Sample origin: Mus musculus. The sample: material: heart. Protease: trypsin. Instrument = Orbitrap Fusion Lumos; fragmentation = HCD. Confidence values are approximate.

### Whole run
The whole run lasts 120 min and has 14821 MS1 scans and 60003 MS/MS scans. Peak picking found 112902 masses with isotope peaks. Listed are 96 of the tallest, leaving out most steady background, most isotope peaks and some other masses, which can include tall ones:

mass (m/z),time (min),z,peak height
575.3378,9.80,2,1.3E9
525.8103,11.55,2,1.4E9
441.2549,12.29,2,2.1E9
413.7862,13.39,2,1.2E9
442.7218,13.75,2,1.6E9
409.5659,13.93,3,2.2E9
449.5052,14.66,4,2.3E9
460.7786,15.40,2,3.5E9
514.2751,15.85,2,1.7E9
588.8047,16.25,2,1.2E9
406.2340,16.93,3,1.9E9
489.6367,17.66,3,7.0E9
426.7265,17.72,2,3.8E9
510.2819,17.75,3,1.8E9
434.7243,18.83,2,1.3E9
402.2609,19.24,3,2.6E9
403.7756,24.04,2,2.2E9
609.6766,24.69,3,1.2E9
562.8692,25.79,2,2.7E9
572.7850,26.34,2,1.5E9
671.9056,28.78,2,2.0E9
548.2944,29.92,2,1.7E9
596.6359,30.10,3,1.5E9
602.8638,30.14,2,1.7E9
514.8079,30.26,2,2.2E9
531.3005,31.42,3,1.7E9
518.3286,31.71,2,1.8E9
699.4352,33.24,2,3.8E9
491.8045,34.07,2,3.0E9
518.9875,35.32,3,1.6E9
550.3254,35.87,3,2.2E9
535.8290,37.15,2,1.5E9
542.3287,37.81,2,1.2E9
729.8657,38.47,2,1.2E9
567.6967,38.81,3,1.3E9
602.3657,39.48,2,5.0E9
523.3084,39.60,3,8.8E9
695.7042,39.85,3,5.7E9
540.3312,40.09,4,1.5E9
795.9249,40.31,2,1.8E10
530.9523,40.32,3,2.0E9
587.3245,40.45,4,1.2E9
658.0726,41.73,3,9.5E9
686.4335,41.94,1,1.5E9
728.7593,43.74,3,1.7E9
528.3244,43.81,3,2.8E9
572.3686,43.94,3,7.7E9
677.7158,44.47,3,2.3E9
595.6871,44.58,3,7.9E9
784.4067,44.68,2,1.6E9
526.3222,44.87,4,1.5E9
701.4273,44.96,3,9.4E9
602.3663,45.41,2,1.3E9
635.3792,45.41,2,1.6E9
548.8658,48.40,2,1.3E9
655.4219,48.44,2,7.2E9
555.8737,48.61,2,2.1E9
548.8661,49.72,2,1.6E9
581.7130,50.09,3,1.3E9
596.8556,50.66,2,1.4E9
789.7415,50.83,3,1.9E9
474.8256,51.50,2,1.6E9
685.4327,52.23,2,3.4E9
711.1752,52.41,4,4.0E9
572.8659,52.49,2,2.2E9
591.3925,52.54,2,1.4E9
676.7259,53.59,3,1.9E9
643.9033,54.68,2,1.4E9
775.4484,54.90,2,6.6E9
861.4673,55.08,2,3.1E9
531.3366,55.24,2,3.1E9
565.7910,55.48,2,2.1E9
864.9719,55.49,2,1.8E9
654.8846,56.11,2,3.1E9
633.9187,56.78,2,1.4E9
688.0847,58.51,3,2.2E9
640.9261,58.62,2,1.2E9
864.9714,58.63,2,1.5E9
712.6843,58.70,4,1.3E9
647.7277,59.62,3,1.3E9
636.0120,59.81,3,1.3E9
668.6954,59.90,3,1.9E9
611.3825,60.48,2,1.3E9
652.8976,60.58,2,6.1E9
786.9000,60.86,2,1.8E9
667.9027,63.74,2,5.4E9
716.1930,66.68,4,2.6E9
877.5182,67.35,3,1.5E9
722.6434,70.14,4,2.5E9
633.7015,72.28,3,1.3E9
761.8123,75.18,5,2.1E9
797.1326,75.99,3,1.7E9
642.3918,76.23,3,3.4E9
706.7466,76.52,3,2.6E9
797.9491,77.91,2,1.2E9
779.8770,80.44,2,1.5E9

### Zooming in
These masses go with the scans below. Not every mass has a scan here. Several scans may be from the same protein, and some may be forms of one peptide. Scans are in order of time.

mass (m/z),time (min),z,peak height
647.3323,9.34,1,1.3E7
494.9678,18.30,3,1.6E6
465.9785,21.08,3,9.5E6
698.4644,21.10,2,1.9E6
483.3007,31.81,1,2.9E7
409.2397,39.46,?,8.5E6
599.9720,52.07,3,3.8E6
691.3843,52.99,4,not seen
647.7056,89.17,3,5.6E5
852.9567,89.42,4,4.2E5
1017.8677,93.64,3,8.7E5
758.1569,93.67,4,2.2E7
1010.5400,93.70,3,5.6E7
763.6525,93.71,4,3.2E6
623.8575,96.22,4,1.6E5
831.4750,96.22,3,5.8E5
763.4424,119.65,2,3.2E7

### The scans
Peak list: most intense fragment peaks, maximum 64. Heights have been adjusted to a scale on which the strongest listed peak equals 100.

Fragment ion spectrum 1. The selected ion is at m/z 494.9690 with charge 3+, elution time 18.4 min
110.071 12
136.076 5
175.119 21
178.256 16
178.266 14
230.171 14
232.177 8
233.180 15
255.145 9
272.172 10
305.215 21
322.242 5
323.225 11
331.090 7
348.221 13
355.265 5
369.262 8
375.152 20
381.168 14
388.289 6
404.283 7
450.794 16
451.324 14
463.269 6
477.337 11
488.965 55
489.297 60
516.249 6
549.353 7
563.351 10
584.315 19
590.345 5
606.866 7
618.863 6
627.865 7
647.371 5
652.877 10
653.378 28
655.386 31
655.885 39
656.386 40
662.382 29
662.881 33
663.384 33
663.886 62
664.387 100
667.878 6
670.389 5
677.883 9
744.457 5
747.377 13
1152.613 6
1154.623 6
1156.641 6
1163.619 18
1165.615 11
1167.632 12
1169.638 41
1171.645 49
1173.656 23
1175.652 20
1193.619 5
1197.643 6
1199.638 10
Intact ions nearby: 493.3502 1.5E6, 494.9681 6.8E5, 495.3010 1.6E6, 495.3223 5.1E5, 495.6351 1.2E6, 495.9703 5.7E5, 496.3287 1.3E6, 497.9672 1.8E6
Candidate: not identified

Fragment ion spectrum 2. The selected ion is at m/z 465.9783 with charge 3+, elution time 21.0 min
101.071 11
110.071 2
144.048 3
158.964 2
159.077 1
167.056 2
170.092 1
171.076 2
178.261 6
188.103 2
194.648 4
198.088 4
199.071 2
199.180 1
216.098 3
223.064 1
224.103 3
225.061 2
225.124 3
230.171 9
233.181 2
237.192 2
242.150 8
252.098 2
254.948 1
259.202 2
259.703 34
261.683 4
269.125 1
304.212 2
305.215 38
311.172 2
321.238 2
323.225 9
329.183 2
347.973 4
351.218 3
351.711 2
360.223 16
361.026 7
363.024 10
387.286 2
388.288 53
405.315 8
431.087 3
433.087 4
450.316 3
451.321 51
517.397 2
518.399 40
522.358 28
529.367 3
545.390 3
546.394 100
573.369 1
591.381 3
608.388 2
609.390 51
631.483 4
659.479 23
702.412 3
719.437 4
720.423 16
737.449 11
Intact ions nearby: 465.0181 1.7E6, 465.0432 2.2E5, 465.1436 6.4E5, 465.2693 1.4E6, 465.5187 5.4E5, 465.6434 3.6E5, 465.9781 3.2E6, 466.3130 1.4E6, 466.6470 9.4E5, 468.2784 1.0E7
Candidate: K(+304.21)IIQSAK(+304.21)
Confidence: 70%
Not ruled out: nothing close
Source protein: ATP synthase F(0) complex subunit g, mitochondrial (Atp5mg, Q9CPQ8), if the peptide is right
Fragment ions: 451.321: y1, 522.358: y2, 261.683: y2(2+), 609.390: y3, 737.449: y4, 546.394: b2, 659.479: b3, 591.381: y3-18, 719.437: y4-18, 720.423: y4-17, 360.223: y4-18(2+), 529.367: b2-17, 321.238: b3-18(2+), 405.315: a1, 518.399: a2, 631.483: a3, 159.077: int. SA, 188.103: int. QS-28, 198.088: int. QS-18, 216.098: int. QS, 242.150: int. IQ, 311.172: int. IQS-18, 329.183: int. IQS, 101.071: immonium Q, 305.215: cleaved tag

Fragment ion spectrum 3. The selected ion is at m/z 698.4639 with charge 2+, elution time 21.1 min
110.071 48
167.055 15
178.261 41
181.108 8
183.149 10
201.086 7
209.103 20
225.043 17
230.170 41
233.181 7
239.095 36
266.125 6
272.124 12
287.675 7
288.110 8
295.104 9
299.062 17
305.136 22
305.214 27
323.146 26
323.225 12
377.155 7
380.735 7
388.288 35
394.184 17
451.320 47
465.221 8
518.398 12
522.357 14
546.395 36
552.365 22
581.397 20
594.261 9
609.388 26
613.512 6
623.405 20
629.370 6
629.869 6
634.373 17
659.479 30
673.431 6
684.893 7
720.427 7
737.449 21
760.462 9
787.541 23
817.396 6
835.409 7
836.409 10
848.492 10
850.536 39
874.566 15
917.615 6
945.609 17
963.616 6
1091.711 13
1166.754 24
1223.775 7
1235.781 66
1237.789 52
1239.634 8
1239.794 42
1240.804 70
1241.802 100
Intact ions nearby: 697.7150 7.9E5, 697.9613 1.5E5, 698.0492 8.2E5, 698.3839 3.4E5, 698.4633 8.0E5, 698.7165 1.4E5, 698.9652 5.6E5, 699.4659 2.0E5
Candidate: K(+304.21)IIQSAK(+304.21)
Confidence: 80%
Not ruled out: (+304.21)-KIIQSAK(+304.21) (prob. 5%)
The peaks do not settle the modification site.
Source protein: ATP synthase F(0) complex subunit g, mitochondrial (Atp5mg, Q9CPQ8)
Fragment ions under the best match: 451.320: y1, 522.357: y2, 609.388: y3, 737.449: y4, 850.536: y5, 963.616: y6, 546.395: b2, 659.479: b3, 787.541: b4, 874.566: b5, 945.609: b6, 720.427: y4-17, 518.398: a2, 917.615: a6, 305.214: cleaved tag

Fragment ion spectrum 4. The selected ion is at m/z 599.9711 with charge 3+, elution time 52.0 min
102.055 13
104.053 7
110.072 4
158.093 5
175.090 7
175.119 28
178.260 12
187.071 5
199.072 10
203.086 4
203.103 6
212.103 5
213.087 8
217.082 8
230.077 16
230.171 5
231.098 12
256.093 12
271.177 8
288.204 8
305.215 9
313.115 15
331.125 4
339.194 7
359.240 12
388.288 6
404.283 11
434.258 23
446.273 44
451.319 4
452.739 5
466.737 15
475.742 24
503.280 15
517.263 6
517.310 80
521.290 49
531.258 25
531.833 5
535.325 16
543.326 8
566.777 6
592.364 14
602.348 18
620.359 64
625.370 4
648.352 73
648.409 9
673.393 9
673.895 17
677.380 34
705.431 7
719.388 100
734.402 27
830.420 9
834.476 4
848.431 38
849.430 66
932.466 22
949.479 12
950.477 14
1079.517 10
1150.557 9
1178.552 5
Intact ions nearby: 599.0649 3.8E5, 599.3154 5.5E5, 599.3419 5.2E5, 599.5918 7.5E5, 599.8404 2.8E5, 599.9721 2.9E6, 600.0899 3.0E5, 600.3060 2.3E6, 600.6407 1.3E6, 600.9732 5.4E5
Candidate: (+304.21)-ESVGGDTEAMASALR
Confidence: 99%
Not ruled out: nothing close
Source protein: Mannose-6-phosphate isomerase (Mpi, Q924M7)
Fragment ions: 175.119: y1, 288.204: y2, 359.240: y3, 446.273: y4, 517.310: y5, 648.352: y6, 719.388: y7, 848.431: y8, 949.479: y9, 1178.552: y12, 434.258: b1, 521.290: b2, 620.359: b3, 677.380: b4, 734.402: b5, 849.430: b6, 950.477: b7, 1079.517: b8, 1150.557: b9, 158.093: y1-17, 271.177: y2-17, 830.420: y8-18, 503.280: b2-18, 602.348: b3-18, 932.466: b7-18, 592.364: a3, 175.090: int. AM-28, 199.072: int. DT-18, 203.086: int. AM, 203.103: int. TE-28, 213.087: int. TE-18, 217.082: int. DT, 230.077: int. GGD, 231.098: int. TE, 331.125: int. GGDT, 102.055: immonium E, 104.053: immonium M, 305.215: cleaved tag
Apparently also in the isolation window: (+304.21)-VMLGETNPADSK(+304.21)PGTIR (4+, m/z 599.34): 535.325: b2, 543.326: y5, 648.409: b3, 705.431: b4, 834.476: b5

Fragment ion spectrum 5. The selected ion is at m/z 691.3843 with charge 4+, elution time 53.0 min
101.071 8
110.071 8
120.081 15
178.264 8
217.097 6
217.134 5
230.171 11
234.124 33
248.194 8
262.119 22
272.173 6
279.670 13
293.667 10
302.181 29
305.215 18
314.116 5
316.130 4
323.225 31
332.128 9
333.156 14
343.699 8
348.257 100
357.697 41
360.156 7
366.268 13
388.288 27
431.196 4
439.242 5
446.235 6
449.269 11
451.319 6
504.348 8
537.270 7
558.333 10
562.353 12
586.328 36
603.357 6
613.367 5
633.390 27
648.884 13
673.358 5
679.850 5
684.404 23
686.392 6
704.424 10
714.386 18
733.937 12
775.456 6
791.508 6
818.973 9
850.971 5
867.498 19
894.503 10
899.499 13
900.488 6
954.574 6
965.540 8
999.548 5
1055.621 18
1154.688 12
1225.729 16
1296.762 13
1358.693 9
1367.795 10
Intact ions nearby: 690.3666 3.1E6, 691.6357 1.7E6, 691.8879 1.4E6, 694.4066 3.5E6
Candidate: NFAEK(+304.21)APSM(+15.99)VAAAVTYSK(+304.21)PR
Confidence: 98%
Not ruled out: nothing close
Source protein: ATP synthase F(0) complex subunit g, mitochondrial (Atp5mg, Q9CPQ8)
Fragment ions: 272.173: y2, 791.508: y4, 954.574: y5, 1055.621: y6, 1154.688: y7, 1225.729: y8, 613.367: y8(2+), 1296.762: y9, 648.884: y9(2+), 1367.795: y10, 684.404: y10(2+), 733.937: y11(2+), 850.971: y13(2+), 899.499: y14(2+), 262.119: b2, 333.156: b3, 894.503: b5, 965.540: b6, 818.973: y13-64(2+), 867.498: y14-64(2+), 316.130: b3-17, 439.242: b5-17(2+), 234.124: a2, 314.116: int. PSM(+15.99)-18, 332.128: int. PSM(+15.99), 431.196: int. PSM(+15.99)V, 633.390: int. AEK(+304.21), 704.424: int. AEK(+304.21)A, 120.081: immonium F, 305.215: cleaved tag

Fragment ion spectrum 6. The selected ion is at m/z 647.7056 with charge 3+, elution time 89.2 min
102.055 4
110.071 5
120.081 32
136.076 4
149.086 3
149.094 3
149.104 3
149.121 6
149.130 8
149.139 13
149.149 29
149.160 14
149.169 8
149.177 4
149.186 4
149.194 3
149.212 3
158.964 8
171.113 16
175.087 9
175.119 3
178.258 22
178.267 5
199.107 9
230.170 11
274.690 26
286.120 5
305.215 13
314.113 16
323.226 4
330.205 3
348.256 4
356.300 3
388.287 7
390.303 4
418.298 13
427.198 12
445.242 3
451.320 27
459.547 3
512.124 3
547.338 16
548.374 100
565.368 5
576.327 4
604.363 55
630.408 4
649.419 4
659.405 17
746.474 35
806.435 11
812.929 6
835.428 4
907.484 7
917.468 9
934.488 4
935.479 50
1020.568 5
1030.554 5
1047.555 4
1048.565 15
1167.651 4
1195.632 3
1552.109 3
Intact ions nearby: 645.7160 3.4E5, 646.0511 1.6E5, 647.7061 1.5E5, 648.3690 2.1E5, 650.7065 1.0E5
Candidate: (+304.21)-LEGW(+15.99)ELFPTPK(+304.21)
Confidence: 75%
Not ruled out: nothing close
Source protein: NADH dehydrogenase [ubiquinone] 1 alpha subcomplex subunit 11 (Ndufa11, Q9D8B4), if the peptide is right
Fragment ions: 451.320: y1, 548.374: y2, 274.690: y2(2+), 649.419: y3, 746.474: y4, 418.298: b1, 547.338: b2, 604.363: b3, 806.435: b4, 935.479: b5, 1048.565: b6, 1195.632: b7, 917.468: b5-18, 1030.554: b6-18, 390.303: a1, 907.484: a5, 1020.568: a6, 171.113: int. PT-28, 199.107: int. PT, 102.055: immonium E, 120.081: immonium F, 305.215: cleaved tag

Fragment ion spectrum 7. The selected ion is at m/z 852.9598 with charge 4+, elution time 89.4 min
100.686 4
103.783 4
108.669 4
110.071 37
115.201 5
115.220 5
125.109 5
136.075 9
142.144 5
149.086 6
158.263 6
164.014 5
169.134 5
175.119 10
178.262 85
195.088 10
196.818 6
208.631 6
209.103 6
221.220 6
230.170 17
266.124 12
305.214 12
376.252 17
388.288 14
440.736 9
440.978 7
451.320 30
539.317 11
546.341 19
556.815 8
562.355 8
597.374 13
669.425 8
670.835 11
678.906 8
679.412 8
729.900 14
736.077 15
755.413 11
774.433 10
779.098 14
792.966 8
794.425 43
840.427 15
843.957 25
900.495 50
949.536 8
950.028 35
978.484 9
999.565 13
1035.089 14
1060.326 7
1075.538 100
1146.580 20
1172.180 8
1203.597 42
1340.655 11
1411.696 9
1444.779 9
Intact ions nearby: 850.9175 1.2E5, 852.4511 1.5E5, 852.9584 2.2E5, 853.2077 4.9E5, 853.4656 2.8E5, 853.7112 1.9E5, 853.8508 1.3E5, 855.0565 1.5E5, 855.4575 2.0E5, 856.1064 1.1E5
Candidate: (+304.21)-AYWDGEK(+304.21)EVLVVAHGAPALMTC(+57.02)INR
Confidence: 99%
Not ruled out: nothing close
Source protein: Matrix remodeling-associated protein 8 (Mxra8, Q9DBV4)
Fragment ions: 175.119: y1, 978.484: y8, 1075.538: y9, 1146.580: y10, 1203.597: y11, 1340.655: y12, 670.835: y12(2+), 1411.696: y13, 376.252: b1, 539.317: b2, 840.427: b4, 729.900: b7(2+), 794.425: b8(2+), 843.957: b9(2+), 900.495: b10(2+), 950.028: b11(2+), 999.565: b12(2+), 1035.089: b13(2+), 736.077: b14(3+), 195.088: int. HG, 209.103: int. AH, 266.124: int. AHG, 562.355: int. EK(+304.21), 110.071: immonium H, 136.075: immonium Y, 305.214: cleaved tag

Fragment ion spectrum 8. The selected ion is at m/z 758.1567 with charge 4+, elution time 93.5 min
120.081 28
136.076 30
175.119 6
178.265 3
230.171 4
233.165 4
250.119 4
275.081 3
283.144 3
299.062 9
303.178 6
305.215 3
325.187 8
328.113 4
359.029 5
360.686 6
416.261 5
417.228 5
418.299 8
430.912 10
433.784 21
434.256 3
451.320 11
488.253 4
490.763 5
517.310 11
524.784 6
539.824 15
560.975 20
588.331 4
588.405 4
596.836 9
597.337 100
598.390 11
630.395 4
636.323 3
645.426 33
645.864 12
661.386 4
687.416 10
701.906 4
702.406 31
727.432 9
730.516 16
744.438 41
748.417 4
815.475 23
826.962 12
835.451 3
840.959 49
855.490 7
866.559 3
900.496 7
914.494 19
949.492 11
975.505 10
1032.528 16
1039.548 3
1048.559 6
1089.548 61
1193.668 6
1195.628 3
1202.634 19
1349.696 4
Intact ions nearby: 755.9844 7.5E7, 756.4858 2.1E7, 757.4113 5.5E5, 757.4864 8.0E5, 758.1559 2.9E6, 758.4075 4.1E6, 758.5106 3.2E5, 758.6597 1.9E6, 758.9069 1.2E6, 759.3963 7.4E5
Candidate: (+304.21)-EK(+304.21)PDDPLNYFIGGC(+57.02)AGGLTLGAR
Confidence: 99%
Not ruled out: nothing close
Source protein: NADH dehydrogenase [ubiquinone] 1 alpha subcomplex subunit 11 (Ndufa11, Q9D8B4)
Fragment ions: 175.119: y1, 303.178: y3, 416.261: y4, 517.310: y5, 630.395: y6, 687.416: y7, 744.438: y8, 815.475: y9, 975.505: y10, 488.253: y10(2+), 1032.528: y11, 1089.548: y12, 1202.634: y13, 1349.696: y14, 434.256: b1, 866.559: b2, 433.784: b2(2+), 539.824: b4(2+), 1193.668: b5, 597.337: b5(2+), 645.864: b6(2+), 702.406: b7(2+), 840.959: b9(2+), 914.494: b10(2+), 588.331: b5-18(2+), 275.081: int. GGC(+57.02), 325.187: int. PLN, 328.113: int. PDD, 120.081: immonium F, 136.076: immonium Y, 305.215: cleaved tag
Apparently also in the isolation window: (+304.21)-IEGGSSNVFSM(+15.99)FEQTQIQEFK(+304.21) (4+, m/z 758.39): 451.320: y1, 598.390: y2, 661.386: b4, 727.432: y3, 748.417: b5, 835.451: b6, 855.490: y4, 949.492: b7, 1048.559: b8, 1195.628: b9

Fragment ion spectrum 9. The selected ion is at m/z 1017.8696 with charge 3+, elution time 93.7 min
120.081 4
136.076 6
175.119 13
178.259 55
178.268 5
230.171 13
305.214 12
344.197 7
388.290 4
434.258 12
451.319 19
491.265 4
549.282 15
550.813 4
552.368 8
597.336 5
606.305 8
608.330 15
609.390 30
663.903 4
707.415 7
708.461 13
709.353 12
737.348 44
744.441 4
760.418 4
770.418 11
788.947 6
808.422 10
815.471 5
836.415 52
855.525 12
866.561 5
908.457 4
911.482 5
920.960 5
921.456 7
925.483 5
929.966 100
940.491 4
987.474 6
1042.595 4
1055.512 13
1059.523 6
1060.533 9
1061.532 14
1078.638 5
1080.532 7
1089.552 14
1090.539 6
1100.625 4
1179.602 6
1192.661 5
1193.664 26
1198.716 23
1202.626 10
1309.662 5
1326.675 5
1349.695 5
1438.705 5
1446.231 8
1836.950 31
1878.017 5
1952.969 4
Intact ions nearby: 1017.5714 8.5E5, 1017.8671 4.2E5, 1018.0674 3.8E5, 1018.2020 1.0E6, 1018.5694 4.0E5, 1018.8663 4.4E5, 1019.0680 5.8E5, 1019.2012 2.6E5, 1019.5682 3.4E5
Against scan 8, this peptide measures about 21.99 Da heavier. The peaks in common include scan 8's b1, b2, y1, y8, y9, y12, y13 and y14. Shifted by that mass, divided by the ion's charge: scan 8's b5(2+) to 608.330, b10(2+) to 925.483.
Candidate: (+304.21)-EK(+304.21)PDDPLNYFIGGC(+57.02)AGGLTLGAR and a sodium ion in place of a proton (+21.982 Da), position not fixed by the fragments
Confidence: 90%
Not ruled out: nothing close
Source protein: NADH dehydrogenase [ubiquinone] 1 alpha subcomplex subunit 11 (Ndufa11, Q9D8B4)
Fragment ions: 175.119: y1, 744.441: y8, 815.471: y9, 1089.552: y12, 1202.626: y13, 1349.695: y14, 1836.950: y18, 987.474: y19(2+), 1309.662: y22(2+), 434.258: b1, 866.561: b2, 1078.638: b4, 608.330: b5(2+), 770.418: b8(2+), 925.483: b10(2+), 120.081: immonium F, 136.076: immonium Y, 305.214: cleaved tag

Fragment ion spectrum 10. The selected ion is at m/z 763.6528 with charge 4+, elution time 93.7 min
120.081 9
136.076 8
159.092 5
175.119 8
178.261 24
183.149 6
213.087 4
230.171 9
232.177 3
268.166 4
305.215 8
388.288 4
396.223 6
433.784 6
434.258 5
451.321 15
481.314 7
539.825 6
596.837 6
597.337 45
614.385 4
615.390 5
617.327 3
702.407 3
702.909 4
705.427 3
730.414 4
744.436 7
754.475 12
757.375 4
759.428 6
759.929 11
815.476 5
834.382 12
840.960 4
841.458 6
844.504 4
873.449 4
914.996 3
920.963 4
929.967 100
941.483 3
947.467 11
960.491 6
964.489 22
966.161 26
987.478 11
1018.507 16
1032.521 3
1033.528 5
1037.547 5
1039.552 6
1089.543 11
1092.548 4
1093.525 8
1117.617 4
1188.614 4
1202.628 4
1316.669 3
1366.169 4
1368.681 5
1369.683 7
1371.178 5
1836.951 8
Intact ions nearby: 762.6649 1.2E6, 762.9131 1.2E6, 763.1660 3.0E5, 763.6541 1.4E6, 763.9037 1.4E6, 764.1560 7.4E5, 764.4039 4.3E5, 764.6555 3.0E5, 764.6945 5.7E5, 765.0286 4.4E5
Same neutral mass and time as scan 9, whose y8, y9, y12, y13, y18 and y19(2+) are here too. So it is probably the same peptide, though this scan can't settle it alone.
Candidate: unknown

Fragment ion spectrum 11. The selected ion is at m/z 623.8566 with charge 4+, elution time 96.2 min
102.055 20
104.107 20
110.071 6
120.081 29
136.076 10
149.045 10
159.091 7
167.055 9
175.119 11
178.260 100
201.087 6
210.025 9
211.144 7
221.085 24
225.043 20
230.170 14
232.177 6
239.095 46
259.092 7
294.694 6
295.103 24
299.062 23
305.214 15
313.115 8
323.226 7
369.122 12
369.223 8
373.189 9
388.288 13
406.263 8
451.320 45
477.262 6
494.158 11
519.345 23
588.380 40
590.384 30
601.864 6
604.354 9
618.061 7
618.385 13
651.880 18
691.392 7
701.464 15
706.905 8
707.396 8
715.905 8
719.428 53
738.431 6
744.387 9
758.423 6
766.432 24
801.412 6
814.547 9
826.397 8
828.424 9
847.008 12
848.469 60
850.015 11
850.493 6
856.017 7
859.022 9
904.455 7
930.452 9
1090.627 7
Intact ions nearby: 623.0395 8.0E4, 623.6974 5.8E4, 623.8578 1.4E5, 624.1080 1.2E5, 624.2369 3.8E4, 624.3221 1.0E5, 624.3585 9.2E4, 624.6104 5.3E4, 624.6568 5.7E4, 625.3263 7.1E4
Candidate: (+304.21)-TLAEELTQTQQMLLHK(+304.21)
Confidence: 99%
Not ruled out: nothing close
Source protein: Tyrosine-protein kinase Fer (Fer, P70451)
Fragment ions: 451.320: y1, 588.380: y2, 294.694: y2(2+), 701.464: y3, 814.547: y4, 651.880: y8(2+), 715.905: y9(2+), 766.432: y10(2+), 406.263: b1, 519.345: b2, 590.384: b3, 719.428: b4, 848.469: b5, 706.905: y9-18(2+), 707.396: y9-17(2+), 373.189: int. QML, 102.055: immonium E, 110.071: immonium H, 305.214: cleaved tag

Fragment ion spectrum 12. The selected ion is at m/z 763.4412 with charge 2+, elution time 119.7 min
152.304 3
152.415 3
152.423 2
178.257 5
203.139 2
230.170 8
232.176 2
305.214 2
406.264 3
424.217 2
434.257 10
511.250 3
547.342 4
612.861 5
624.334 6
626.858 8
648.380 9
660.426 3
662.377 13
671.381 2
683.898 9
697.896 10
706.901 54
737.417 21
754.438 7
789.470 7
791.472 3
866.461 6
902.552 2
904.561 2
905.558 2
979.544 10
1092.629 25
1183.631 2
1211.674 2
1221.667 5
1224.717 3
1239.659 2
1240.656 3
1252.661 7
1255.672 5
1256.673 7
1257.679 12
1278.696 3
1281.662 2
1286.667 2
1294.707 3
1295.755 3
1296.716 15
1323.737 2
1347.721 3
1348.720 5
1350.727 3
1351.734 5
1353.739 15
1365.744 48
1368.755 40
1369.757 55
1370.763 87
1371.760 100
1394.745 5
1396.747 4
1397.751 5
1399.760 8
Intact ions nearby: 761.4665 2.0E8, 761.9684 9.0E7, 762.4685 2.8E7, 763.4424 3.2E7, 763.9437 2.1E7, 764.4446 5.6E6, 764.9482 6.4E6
Candidate: (+304.21)-EILEPHLNTR
Confidence: 90%
Not ruled out: nothing close
Source protein: Serine/threonine-protein kinase ATR (Atr, Q9JKK8)
Fragment ions: 737.417: y6, 866.461: y7, 979.544: y8, 1092.629: y9, 434.257: b1, 547.342: b2, 660.426: b3, 789.470: b4, 1351.734: b9, 406.264: a1, 754.438: precursor-18(2+), 305.214: cleaved tag

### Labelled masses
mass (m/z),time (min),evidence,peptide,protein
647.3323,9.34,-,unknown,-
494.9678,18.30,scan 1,unknown,-
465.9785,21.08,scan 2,K(+304.21)IIQSAK(+304.21) (uncertain),"Atp5mg, if the peptide is right"
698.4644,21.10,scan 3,K(+304.21)IIQSAK(+304.21) (site uncertain),Atp5mg
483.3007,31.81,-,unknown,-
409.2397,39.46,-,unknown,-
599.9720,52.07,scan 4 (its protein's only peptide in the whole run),(+304.21)-ESVGGDTEAMASALR,Mpi (rests on one peptide)
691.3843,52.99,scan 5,NFAEK(+304.21)APSM(+15.99)VAAAVTYSK(+304.21)PR,Atp5mg
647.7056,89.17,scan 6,(+304.21)-LEGW(+15.99)ELFPTPK(+304.21) (uncertain),"Ndufa11, if the peptide is right"
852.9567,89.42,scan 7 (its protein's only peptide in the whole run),(+304.21)-AYWDGEK(+304.21)EVLVVAHGAPALMTC(+57.02)INR,Mxra8 (rests on one peptide)
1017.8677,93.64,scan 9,"(+304.21)-EK(+304.21)PDDPLNYFIGGC(+57.02)AGGLTLGAR, carrying a sodium ion in place of a proton (+21.982 Da) at an undetermined site",Ndufa11
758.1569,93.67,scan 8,(+304.21)-EK(+304.21)PDDPLNYFIGGC(+57.02)AGGLTLGAR,Ndufa11
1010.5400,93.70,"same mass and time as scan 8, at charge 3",(+304.21)-EK(+304.21)PDDPLNYFIGGC(+57.02)AGGLTLGAR,Ndufa11
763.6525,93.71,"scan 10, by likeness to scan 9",(+304.21)-EK(+304.21)PDDPLNYFIGGC(+57.02)AGGLTLGAR with a sodium ion in place of a proton (+21.982 Da); the site is not settled,Ndufa11
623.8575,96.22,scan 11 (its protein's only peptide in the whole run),(+304.21)-TLAEELTQTQQMLLHK(+304.21),Fer (rests on one peptide)
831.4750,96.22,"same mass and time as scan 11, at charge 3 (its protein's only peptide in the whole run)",(+304.21)-TLAEELTQTQQMLLHK(+304.21),Fer (rests on one peptide)
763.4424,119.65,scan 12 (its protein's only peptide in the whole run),(+304.21)-EILEPHLNTR,Atr (rests on one peptide)

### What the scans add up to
- Scans 3 and 5: 2 peptides of ATP synthase F(0) complex subunit g, mitochondrial (Atp5mg, Q9CPQ8). These scans cover residues 7-26 and 55-61 of its 103 residues. Scan 2 may belong here too.